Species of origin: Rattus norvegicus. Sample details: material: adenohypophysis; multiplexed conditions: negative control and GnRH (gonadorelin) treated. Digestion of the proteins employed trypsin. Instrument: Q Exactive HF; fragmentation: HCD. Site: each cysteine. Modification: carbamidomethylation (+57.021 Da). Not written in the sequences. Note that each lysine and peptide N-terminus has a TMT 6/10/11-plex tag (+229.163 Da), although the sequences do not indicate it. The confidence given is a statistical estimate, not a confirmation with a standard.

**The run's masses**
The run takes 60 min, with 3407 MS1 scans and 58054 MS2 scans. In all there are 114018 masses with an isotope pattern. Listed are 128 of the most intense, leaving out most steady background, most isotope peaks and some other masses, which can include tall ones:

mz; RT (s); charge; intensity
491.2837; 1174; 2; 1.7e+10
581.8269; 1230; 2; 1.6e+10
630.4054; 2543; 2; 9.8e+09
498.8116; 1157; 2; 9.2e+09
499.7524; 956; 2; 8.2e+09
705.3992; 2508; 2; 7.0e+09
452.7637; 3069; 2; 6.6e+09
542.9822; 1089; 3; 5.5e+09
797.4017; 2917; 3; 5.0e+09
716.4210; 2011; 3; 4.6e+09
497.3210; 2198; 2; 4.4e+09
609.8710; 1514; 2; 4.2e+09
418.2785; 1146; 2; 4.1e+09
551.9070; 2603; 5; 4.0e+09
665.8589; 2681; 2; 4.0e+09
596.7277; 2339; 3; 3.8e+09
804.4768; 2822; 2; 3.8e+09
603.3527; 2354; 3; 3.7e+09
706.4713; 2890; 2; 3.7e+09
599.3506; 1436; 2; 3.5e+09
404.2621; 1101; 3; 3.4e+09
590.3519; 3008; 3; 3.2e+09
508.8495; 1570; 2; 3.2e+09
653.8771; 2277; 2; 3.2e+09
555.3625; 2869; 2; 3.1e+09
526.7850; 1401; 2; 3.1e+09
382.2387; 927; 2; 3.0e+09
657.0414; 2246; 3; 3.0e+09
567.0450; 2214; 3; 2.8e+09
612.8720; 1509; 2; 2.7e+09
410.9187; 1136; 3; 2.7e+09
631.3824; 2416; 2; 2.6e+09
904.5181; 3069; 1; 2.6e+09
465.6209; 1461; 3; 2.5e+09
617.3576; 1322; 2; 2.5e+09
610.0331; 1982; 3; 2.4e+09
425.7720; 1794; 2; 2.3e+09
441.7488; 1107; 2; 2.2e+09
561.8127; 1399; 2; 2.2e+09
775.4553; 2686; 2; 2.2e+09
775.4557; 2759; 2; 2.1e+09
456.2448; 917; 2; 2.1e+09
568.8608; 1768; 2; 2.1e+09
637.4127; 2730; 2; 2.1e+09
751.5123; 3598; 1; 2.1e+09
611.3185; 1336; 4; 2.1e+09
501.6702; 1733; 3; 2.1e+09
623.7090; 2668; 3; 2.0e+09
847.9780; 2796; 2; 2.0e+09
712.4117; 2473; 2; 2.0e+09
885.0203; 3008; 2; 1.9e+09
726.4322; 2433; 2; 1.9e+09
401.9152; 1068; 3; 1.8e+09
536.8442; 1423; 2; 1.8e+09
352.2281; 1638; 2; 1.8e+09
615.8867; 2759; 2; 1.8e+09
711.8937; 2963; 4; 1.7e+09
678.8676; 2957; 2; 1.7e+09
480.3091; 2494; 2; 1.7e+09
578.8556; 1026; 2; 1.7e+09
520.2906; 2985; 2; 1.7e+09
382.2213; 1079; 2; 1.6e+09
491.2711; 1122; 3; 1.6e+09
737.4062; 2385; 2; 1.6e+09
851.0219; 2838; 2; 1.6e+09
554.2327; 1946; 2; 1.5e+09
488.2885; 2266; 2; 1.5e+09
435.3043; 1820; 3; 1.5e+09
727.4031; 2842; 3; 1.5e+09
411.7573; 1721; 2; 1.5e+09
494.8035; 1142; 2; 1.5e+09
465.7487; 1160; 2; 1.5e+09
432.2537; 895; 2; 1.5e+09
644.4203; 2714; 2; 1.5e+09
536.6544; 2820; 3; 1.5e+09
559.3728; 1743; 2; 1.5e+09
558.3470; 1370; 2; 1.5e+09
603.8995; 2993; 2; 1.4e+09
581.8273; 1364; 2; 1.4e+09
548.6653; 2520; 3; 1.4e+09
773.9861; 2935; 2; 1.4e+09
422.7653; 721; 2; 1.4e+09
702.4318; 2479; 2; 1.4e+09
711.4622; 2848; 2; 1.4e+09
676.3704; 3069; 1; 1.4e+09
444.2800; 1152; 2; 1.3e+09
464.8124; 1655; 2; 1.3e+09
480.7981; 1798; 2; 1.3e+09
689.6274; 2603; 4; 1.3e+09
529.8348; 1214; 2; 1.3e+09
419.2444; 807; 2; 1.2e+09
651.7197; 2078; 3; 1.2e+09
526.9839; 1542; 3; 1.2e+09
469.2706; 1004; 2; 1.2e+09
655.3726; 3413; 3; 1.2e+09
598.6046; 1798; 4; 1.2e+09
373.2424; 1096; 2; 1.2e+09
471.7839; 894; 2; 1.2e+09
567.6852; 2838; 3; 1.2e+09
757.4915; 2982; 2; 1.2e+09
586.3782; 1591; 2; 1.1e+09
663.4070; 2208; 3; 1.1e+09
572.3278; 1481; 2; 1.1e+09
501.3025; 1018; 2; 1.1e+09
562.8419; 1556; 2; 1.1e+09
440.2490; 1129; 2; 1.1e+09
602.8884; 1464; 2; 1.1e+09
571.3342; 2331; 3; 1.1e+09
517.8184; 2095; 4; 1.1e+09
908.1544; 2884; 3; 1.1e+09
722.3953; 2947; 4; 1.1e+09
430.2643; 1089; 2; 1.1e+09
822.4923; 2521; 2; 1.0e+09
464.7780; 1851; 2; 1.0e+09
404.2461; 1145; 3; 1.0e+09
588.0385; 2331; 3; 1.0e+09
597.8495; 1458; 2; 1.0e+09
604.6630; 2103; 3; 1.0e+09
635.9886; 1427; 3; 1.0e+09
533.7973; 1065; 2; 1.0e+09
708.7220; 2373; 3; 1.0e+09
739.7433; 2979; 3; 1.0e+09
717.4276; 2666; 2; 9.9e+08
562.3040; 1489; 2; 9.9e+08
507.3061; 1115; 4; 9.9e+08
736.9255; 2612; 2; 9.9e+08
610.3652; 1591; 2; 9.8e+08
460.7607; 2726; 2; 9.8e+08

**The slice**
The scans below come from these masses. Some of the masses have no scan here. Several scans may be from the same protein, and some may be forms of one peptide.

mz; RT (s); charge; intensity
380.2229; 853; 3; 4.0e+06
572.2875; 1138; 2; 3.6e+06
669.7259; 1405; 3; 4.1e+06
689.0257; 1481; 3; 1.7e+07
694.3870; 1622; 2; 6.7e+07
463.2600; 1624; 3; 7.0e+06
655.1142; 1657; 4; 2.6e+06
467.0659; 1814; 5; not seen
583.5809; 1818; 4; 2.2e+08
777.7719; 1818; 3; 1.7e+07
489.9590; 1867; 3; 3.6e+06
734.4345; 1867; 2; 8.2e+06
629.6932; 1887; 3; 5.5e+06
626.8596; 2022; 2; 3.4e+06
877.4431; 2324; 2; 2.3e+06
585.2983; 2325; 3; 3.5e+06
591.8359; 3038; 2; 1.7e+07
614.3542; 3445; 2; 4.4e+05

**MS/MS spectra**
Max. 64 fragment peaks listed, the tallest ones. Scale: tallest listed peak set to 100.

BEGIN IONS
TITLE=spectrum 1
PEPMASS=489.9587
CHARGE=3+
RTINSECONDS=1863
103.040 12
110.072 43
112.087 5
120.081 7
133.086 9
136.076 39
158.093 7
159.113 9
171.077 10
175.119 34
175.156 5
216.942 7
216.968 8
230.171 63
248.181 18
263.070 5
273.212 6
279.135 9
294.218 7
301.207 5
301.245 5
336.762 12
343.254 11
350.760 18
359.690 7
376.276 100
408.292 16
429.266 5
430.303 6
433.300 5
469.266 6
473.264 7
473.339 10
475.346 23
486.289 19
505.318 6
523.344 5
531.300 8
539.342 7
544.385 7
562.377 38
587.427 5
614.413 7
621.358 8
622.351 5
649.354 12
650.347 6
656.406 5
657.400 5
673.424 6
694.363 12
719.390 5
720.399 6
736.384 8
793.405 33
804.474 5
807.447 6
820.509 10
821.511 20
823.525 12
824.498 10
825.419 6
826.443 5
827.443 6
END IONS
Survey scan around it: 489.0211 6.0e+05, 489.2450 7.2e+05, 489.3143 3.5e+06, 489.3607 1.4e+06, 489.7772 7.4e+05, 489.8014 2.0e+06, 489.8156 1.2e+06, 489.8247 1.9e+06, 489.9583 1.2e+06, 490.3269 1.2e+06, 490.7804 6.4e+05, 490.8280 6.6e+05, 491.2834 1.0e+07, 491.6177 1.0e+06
Explained peaks: 376.276 y1 | 230.171 whole tag | 136.076 imm(Y) | 562.377 y3 | 793.405 b6 | 475.346 y2 | 486.289 b3 | 649.354 b4 | 736.384 b5 | 621.358 a4 | 273.212 a1 | 469.266 b3-NH3 | 301.207 b1 | 429.266 b2
First choice: AQGYSGLSVK
Certainty: confident, 99%

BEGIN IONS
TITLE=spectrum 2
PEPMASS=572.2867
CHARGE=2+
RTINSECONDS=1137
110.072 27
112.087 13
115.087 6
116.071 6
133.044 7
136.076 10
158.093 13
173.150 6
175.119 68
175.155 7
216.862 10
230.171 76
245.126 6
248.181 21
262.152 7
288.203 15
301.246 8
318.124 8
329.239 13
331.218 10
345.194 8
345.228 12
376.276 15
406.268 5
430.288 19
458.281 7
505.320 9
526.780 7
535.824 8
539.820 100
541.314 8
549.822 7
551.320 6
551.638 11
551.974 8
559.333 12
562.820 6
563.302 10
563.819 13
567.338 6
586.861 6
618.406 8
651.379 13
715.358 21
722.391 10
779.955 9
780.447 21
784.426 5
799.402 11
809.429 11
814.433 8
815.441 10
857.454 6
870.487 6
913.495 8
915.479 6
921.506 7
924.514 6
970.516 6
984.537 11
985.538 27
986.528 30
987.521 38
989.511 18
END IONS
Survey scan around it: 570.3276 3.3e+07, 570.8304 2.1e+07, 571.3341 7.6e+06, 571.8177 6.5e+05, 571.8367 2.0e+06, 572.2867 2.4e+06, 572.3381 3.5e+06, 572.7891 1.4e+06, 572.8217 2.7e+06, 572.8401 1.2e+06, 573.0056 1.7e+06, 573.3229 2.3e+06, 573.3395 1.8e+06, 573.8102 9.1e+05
Explained peaks: 230.171 whole tag | 175.119 y1 | 430.288 a2 | 158.093 y1-NH3 | 112.087 imm(R-NH3) | 559.333 b3 | 809.429 b5 | 722.391 b4 | 136.076 imm(Y) | 345.194 b1 | 318.124 y2-NH3 | 541.314 b3-H2O | 133.044 imm(C(cam)) | 458.281 b2
First choice: DLTYSCR
Certainty: confident, 99%

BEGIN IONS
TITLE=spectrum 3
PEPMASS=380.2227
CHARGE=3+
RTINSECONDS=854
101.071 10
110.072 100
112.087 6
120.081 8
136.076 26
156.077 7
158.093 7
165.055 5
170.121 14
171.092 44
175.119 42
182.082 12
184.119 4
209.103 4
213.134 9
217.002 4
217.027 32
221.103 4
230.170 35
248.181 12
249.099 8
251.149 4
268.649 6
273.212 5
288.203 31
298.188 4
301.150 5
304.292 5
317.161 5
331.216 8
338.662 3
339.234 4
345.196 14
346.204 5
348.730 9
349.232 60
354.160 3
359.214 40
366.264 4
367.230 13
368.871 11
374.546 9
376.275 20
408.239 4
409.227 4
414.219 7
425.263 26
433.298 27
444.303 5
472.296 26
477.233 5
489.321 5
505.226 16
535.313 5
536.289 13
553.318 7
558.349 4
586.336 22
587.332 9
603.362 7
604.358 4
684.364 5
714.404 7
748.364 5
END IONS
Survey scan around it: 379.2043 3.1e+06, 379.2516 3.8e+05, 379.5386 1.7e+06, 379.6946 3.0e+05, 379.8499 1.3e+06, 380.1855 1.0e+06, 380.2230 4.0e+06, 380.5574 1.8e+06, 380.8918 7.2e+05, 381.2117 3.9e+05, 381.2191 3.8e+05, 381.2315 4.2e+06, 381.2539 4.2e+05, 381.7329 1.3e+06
Explained peaks: 110.072 imm(H) | 175.119 y1 | 359.214 b1 | 230.170 whole tag | 288.203 y2 | 472.296 b2 | 425.263 y3 | 586.336 b3 | 536.289 y4-NH3 | 101.071 imm(Q) | 374.546 prec-NH3+++ | 213.134 y3++ | 331.216 a1 | 714.404 b4 | 158.093 y1-NH3 | 553.318 y4 | 268.649 y4-NH3++ | 112.087 imm(R-NH3) | 444.303 a2 | 535.313 y4-H2O | 558.349 a3 | 408.239 y3-NH3 | 251.149 internal-HL
First choice: ELNQHLR
Certainty: possible, 50%
Could also be: EINQHIR, possible, 50%

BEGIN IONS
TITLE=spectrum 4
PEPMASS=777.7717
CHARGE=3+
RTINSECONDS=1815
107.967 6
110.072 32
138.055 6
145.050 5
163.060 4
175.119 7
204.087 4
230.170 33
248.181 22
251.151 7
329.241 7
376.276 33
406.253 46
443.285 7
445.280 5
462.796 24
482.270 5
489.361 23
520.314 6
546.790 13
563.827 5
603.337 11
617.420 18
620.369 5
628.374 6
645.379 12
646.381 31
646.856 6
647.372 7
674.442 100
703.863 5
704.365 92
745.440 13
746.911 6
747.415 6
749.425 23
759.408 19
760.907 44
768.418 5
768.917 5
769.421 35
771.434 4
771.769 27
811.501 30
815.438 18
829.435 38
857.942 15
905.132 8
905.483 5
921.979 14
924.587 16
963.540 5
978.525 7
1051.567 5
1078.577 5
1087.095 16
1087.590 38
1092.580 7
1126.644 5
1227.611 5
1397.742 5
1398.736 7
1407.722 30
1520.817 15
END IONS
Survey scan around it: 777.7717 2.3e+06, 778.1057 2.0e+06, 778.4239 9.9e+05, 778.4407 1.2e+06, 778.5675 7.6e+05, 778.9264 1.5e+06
Explained peaks: 674.442 y4 | 704.365 b8++ | 406.253 y5++ | 760.907 b9++ | 829.435 b10++ | 230.170 whole tag | 376.276 y1 | 110.072 imm(H) | 811.501 y5 | 1407.722 b8 | 771.769 prec-H2O+++ | 462.796 y6++ | 489.361 y2 | 617.420 y3 | 924.587 y6 | 857.942 b11++ | 1520.817 b9 | 921.979 b12++ | 546.790 b5++ | 603.337 b6++ | 1092.580 b5 | 978.525 b13++ | 251.151 internal-LH | 520.314 y7++ | 646.856 b7++ | 1126.644 y8 | 563.827 y8++ | 482.270 b4++ | 620.369 y9++ | 963.540 b4
First choice: SKCEELSDLHGQLK
Certainty: confident, 99%

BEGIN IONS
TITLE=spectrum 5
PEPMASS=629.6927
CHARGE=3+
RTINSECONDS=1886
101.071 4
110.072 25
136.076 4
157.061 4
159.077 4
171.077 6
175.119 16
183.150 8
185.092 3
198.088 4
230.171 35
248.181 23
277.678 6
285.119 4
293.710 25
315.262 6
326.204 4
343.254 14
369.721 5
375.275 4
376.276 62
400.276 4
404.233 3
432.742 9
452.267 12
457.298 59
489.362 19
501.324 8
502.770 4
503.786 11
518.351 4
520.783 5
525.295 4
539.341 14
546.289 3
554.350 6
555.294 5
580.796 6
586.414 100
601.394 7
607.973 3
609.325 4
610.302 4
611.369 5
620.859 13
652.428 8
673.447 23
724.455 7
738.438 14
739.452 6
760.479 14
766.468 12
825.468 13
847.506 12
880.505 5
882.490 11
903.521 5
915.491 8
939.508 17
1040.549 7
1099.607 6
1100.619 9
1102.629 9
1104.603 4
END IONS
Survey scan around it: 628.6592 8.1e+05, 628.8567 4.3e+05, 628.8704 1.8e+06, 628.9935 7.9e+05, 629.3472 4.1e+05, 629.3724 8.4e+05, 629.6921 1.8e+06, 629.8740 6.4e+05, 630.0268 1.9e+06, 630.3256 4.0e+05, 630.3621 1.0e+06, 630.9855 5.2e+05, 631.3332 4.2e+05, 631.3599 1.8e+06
Explained peaks: 586.414 y3 | 376.276 y1 | 457.298 b2 | 230.171 whole tag | 293.710 y3++ | 673.447 y4 | 489.362 y2 | 939.508 b8 | 343.254 b1 | 738.438 b5 | 760.479 y5 | 825.468 b6 | 847.506 y6 | 882.490 b7 | 1040.549 b9 | 315.262 a1 | 554.350 b3 | 159.077 internal-GT | 185.092 internal-PS
First choice: INPPSSGGTSSSPIK
Certainty: confident, 99%

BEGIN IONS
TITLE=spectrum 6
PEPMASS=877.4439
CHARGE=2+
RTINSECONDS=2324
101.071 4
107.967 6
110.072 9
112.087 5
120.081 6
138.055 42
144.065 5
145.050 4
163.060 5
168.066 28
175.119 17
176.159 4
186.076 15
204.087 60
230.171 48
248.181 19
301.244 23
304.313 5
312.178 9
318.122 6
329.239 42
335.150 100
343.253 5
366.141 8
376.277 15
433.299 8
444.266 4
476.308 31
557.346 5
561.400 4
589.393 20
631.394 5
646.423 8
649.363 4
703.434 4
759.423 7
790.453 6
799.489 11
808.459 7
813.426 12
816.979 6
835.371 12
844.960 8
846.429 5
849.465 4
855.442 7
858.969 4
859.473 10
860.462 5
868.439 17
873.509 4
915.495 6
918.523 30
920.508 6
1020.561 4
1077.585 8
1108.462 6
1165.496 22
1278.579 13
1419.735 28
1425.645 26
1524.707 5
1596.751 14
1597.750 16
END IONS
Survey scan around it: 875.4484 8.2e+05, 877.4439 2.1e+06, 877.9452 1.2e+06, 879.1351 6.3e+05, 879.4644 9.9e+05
Explained peaks: 335.150 y2 | 230.171 whole tag | 329.239 b1 | 476.308 b2 | 1419.735 b12 | 1425.645 y13 | 301.244 a1 | 1165.496 y11 | 589.393 b3 | 175.119 y1 | 868.439 prec-H2O++ | 1278.579 y12 | 835.371 y7 | 1077.585 b9 | 120.081 imm(F) | 1108.462 y10 | 318.122 y2-NH3 | 112.087 imm(R-NH3) | 703.434 b5 | 561.400 a3
First choice: VFLGGSEGTLNDCR
Certainty: confident, 99%

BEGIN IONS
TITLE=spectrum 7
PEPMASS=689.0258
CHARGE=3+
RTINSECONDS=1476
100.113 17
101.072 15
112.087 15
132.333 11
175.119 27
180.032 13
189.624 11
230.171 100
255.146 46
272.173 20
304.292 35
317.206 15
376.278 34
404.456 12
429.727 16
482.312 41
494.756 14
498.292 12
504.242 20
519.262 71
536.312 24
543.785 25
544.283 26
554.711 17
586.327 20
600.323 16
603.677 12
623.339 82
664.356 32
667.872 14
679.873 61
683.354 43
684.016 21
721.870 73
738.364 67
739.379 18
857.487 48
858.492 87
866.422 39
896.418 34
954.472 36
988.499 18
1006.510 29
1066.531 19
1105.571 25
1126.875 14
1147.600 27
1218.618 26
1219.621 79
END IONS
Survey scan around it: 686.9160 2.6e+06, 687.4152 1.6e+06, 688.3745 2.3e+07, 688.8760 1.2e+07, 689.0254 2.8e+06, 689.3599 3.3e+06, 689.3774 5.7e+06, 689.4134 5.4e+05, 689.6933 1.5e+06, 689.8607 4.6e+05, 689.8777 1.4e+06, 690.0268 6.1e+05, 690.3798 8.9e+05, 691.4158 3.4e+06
Explained peaks: 230.171 whole tag | 623.339 y3 | 721.870 b10++ | 738.364 y4 | 683.354 prec-NH3+++ | 866.422 y5 | 376.278 y1 | 664.356 b9++ | 544.283 b7++ M+1 | 543.785 b7++ | 536.312 y2 | 1066.531 y7 | 600.323 b8++ | 101.072 imm(Q) | 112.087 imm(R-NH3) | 498.292 b2-NH3
First choice: ERPNCLSLQDSCK
Certainty: confident, 99%

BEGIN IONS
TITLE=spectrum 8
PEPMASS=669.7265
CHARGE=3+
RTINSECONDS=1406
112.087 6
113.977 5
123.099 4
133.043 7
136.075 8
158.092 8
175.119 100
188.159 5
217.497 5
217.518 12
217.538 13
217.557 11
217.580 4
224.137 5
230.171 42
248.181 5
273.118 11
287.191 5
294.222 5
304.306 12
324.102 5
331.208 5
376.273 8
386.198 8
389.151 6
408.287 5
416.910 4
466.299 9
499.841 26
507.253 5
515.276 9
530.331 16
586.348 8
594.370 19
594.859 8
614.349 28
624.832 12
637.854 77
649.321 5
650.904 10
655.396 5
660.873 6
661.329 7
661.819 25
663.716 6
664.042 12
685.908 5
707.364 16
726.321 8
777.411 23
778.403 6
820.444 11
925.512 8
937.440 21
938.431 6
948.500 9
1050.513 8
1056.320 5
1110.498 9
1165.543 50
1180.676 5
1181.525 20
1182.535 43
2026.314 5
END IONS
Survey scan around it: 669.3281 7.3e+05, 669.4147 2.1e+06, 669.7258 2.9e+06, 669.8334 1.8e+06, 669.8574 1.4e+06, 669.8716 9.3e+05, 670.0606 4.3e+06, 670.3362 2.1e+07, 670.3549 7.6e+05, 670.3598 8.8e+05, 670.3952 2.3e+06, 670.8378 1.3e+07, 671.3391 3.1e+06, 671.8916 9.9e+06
Explained peaks: 175.119 y1 | 230.171 whole tag | 594.370 b7++ | 530.331 b6++ | 707.364 y7 | 624.832 y12++ | 664.042 prec-NH3+++ | 820.444 y8 | 650.904 b8++ | 466.299 b5++ | 948.500 y9 | 158.092 y1-NH3 | 663.716 prec-H2O+++ | 112.087 imm(R-NH3) | 507.253 y5 | 685.908 b9-NH3++ | 294.222 b1++
First choice: KATTAQQISLSSGTR
Certainty: confident, 99%

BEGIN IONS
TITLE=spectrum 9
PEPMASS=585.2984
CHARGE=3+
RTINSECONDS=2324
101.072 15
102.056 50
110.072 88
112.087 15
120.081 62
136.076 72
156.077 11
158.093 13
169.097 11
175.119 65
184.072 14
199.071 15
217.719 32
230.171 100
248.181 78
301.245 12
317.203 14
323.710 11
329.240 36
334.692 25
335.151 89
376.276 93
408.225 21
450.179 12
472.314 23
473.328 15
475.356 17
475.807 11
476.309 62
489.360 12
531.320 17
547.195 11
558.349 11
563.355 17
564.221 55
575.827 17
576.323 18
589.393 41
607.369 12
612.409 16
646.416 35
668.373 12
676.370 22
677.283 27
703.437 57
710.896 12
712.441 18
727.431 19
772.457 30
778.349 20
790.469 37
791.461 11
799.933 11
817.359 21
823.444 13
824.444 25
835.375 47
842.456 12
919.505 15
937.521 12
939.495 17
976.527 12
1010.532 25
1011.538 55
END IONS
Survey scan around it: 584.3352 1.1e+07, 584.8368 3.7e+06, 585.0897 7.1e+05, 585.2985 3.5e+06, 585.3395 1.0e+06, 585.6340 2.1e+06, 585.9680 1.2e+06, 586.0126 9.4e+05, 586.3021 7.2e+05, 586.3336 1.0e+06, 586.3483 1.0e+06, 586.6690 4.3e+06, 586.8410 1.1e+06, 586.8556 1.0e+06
Same neutral mass as scan 6, in a different charge state and at about the same time. The peaks in common include that scan's b1, b2, b3, b5, y1, y2 and y7.
Explained peaks: 230.171 whole tag | 335.151 y2 | 175.119 y1 | 120.081 imm(F) | 476.309 b2 | 703.437 b5 | 564.221 y4 | 102.056 imm(E) | 835.375 y7 | 589.393 b3 | 790.469 b6 | 329.240 b1 | 646.416 b4 | 772.457 b6-H2O | 817.359 y7-H2O | 778.349 y6 | 919.505 b7 | 112.087 imm(R-NH3) | 158.093 y1-NH3 | 301.245 a1 | 450.179 y3 | 976.527 b8 | 547.195 y4-NH3
First choice: VFLGGSEGTLNDCR
Certainty: confident, 99%

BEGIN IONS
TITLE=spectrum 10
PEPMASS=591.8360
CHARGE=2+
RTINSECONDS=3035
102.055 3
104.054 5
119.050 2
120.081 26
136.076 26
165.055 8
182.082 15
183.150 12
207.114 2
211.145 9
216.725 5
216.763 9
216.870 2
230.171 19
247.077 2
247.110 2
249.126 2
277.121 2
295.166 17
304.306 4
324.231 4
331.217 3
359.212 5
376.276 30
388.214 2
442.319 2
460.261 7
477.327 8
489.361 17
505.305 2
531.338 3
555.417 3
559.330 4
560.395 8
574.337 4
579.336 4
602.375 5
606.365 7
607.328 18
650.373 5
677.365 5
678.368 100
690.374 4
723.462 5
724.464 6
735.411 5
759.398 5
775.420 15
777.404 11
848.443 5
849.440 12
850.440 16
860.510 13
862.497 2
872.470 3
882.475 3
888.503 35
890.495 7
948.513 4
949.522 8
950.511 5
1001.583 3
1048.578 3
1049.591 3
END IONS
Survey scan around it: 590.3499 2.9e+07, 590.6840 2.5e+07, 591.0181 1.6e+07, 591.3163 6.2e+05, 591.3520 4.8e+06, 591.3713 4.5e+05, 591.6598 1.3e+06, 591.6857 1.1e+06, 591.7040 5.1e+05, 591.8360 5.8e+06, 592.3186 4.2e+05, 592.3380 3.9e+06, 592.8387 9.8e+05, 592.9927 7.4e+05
Explained peaks: 678.368 b4 | 888.503 b6 | 120.081 imm(F) | 136.076 imm(Y) | 230.171 whole tag | 607.328 b3 | 295.166 y2 | 775.420 b5 | 182.082 y1 | 860.510 a6 | 183.150 internal-PI-CO | 211.145 internal-PI | 460.261 b2 | 650.373 a4 | 359.212 b1 | 579.336 a3 | 324.231 internal-PIL | 331.217 a1 | 1001.583 b7 | 102.055 imm(E) | 505.305 y4 | 249.126 internal-TF
First choice: ETFAPILY
Certainty: confident, 99%

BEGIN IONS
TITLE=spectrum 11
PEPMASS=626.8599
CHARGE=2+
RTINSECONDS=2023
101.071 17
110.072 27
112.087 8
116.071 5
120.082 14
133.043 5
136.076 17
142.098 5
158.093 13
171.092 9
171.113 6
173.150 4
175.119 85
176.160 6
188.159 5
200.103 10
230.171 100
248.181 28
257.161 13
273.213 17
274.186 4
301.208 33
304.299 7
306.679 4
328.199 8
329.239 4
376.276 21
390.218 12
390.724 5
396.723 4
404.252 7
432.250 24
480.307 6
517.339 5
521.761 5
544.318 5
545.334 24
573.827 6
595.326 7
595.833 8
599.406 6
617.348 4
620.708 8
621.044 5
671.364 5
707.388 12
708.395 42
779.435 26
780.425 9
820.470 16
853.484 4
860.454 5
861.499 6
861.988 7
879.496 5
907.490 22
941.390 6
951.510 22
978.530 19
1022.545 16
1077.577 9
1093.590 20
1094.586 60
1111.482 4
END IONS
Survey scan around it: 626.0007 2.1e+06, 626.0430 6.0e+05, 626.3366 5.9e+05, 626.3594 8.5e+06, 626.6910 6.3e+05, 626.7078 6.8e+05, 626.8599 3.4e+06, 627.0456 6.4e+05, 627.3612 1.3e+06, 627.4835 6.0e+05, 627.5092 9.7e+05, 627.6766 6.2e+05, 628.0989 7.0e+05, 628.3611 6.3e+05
Explained peaks: 230.171 whole tag | 175.119 y1 | 708.395 b4 | 301.208 b1 | 779.435 b5 | 432.250 b2 | 545.334 b3 | 907.490 b6 | 951.510 y8 | 978.530 b7 | 273.213 a1 | 136.076 imm(Y) | 101.071 imm(Q) | 820.470 y7 | 257.161 y2-NH3 | 158.093 y1-NH3 | 707.388 y6 | 200.103 internal-AQ | 112.087 imm(R-NH3) | 328.199 y3-NH3 | 404.252 a2 | 171.113 internal-AV | 879.496 a6 | 544.318 y5 | 517.339 a3 | 617.348 prec-H2O++ | 274.186 y2
First choice: AMLYAQAVR as its M+1 isotope
Certainty: confident, 99%

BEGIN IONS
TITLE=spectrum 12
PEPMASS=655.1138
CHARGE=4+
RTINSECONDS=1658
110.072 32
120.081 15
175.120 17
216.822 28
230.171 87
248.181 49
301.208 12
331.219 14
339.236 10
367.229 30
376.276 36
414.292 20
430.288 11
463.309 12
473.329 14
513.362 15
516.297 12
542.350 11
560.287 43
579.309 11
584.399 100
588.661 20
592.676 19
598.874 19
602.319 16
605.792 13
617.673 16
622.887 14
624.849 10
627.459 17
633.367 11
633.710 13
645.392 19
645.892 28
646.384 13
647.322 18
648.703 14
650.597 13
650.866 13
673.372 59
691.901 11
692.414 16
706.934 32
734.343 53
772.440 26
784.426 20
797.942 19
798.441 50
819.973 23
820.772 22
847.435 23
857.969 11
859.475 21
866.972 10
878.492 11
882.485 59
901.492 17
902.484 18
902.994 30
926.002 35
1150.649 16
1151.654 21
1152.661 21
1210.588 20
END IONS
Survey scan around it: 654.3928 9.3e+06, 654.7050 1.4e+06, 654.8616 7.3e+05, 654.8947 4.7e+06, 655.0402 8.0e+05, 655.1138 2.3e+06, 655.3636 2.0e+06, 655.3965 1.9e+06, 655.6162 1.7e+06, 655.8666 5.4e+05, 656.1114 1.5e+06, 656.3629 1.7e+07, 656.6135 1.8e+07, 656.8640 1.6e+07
Explained peaks: 230.171 whole tag | 376.276 y1 | 120.081 imm(F) | 650.866 prec-NH3++++
First choice: KTEDEDKSQSFMQK
Certainty: unlikely, 30%

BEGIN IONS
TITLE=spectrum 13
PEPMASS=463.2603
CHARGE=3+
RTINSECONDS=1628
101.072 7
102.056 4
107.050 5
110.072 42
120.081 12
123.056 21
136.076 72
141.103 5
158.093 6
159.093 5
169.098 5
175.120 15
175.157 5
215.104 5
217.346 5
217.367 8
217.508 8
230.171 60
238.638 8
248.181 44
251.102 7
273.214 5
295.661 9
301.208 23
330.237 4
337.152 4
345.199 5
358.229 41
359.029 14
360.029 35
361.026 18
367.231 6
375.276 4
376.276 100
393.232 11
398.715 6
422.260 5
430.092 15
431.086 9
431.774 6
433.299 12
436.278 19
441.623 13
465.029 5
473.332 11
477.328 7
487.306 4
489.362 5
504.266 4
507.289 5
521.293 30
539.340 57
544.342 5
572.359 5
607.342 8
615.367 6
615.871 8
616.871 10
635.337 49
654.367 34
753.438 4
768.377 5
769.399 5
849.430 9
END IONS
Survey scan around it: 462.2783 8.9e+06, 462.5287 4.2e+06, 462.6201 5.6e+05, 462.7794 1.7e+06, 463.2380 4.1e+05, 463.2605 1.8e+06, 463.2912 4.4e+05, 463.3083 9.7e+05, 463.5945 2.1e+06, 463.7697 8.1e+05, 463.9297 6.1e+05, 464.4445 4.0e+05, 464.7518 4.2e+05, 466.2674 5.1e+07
Explained peaks: 376.276 y1 | 136.076 imm(Y) | 230.171 whole tag | 539.340 y2 | 635.337 b3 | 358.229 b1 | 654.367 y3 | 521.293 b2 | 849.430 b5 | 607.342 a3 | 101.072 imm(Q) | 215.104 internal-VD | 504.266 b2-NH3 | 753.438 y4 | 330.237 a1
First choice: QYNVDYK
Certainty: confident, 99%

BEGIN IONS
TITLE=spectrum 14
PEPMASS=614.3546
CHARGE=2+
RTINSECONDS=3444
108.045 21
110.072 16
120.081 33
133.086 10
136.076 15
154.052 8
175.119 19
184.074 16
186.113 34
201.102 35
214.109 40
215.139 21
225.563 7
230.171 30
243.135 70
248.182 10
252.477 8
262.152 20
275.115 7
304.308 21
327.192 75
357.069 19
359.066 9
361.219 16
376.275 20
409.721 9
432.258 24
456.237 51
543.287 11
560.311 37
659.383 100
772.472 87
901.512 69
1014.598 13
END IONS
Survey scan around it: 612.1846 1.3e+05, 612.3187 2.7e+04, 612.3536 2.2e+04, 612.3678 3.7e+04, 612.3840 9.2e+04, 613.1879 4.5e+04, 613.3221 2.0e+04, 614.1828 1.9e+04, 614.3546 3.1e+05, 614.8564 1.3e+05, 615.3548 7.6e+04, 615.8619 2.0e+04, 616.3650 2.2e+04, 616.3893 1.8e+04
Explained peaks: no ion series assigned
First choice: unidentified

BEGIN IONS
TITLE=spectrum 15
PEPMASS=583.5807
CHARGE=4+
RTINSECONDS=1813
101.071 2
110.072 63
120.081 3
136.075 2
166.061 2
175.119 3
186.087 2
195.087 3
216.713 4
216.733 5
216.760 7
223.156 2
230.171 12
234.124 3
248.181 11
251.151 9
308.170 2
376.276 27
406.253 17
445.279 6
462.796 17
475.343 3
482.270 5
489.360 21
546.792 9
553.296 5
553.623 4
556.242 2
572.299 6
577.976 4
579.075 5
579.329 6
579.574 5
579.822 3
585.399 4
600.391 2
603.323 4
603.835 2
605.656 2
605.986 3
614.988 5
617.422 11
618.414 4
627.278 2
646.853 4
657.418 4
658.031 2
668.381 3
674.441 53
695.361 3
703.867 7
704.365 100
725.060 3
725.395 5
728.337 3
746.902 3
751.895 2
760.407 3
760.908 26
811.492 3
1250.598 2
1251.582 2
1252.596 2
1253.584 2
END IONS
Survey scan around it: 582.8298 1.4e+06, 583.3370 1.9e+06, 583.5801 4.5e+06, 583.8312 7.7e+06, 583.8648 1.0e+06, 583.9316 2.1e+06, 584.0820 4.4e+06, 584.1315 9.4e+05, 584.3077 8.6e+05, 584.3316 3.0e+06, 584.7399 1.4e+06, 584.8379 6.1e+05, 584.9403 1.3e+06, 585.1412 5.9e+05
Same neutral mass as scan 4, at another charge and at about the same time. The peaks in common include that scan's b9++, y1, y2, y3, y4, y5, y5++ and y6++.
Explained peaks: 704.365 b8++ | 110.072 imm(H) | 674.441 y4 | 376.276 y1 | 760.908 b9++ | 489.360 y2 | 406.253 y5++ | 462.796 y6++ | 230.171 whole tag | 617.422 y3 | 251.151 internal-LH | 546.792 b5++ | 579.329 prec-NH3++++ | 572.299 b11+++ | 482.270 b4++ | 614.988 b12+++ | 579.075 prec-H2O++++ | 553.296 b10+++ | 646.853 b7++ | 657.418 y4-NH3 | 695.361 b8-H2O++ | 811.492 y5 | 195.087 internal-HG | 186.087 internal-GQ | 223.156 internal-LH-CO | 600.391 y3-NH3 | 751.895 b9-H2O++ | 308.170 internal-LHG | 101.071 imm(Q)
First choice: SKCEELSDLHGQLK
Certainty: confident, 99%

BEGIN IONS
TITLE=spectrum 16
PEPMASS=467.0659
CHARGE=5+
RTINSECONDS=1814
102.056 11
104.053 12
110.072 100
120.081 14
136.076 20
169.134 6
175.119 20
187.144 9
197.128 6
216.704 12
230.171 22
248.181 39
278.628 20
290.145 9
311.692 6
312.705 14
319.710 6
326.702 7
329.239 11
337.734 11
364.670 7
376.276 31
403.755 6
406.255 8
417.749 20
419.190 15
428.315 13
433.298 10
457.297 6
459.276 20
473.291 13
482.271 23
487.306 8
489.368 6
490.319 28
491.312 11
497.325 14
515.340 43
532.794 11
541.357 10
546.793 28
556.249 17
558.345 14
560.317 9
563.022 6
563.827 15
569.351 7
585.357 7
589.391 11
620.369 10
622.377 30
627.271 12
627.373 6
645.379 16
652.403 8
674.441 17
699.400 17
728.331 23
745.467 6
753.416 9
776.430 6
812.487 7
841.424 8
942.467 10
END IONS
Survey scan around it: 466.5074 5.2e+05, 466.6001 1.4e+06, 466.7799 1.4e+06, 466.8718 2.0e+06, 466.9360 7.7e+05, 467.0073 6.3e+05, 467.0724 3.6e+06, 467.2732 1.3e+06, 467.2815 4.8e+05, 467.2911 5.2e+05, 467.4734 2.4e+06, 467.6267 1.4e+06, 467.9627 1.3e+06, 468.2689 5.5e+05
The same neutral mass as scan 4, at another charge and at about the same time. The peaks in common include that scan's b4++, b5++, y1, y4, y5++, y8++ and y9++.
Explained peaks: 110.072 imm(H) | 376.276 y1 | 546.793 b5++ | 482.271 b4++ | 230.171 whole tag | 417.749 b3++ | 674.441 y4 | 563.827 y8++ | 102.056 imm(E) | 337.734 b2++ | 620.369 y9++ | 406.255 y5++
First choice: SKCEELSDLHGQLK
Certainty: confident, 99%
Apparently also in the isolation window: QVQNLVNK (3+, m/z 467.63): 457.297 b2 | 490.319 y2 | 585.357 b3 | 589.391 y3 | 699.400 b4 | 812.487 b5

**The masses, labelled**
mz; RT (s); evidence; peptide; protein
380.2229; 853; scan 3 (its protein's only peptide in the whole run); ELNQHLR (I or L uncertain); Mafg (rests on one peptide)
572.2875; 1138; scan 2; DLTYSCR; Rxrb
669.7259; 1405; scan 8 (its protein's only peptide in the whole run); KATTAQQISLSSGTR; Sugp2 (rests on one peptide)
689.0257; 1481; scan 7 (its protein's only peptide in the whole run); ERPNCLSLQDSCK; Gfra1 (rests on one peptide)
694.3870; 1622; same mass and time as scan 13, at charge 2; QYNVDYK; Cops4
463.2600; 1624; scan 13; QYNVDYK; Cops4
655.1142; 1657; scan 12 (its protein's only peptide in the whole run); KTEDEDKSQSFMQK (only a guess); Cdc37l1, if the peptide is right (rests on one peptide)
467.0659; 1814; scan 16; SKCEELSDLHGQLK; Rrbp1
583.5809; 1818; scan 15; SKCEELSDLHGQLK; Rrbp1
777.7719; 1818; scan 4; SKCEELSDLHGQLK; Rrbp1
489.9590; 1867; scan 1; AQGYSGLSVK; Thbs1
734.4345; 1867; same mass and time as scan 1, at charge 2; AQGYSGLSVK; Thbs1
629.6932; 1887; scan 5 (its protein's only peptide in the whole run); INPPSSGGTSSSPIK; Pou2f1 (rests on one peptide)
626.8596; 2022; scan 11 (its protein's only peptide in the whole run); AMLYAQAVR as its M+1 isotope; Sugp2 (rests on one peptide)
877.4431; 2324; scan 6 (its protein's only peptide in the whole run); VFLGGSEGTLNDCR; Uhrf2 (rests on one peptide)
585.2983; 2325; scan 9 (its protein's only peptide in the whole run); VFLGGSEGTLNDCR; Uhrf2 (rests on one peptide)
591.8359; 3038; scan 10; ETFAPILY; Aldh7a1
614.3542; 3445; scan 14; no label; -

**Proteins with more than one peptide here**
- Scans 8 and 11: 2 peptides of Splicing factor, arginine/serine-rich 14 (Predicted) (Sugp2, A6KA71). These scans cover residues 643-651 and 678-692 of its 1068 residues.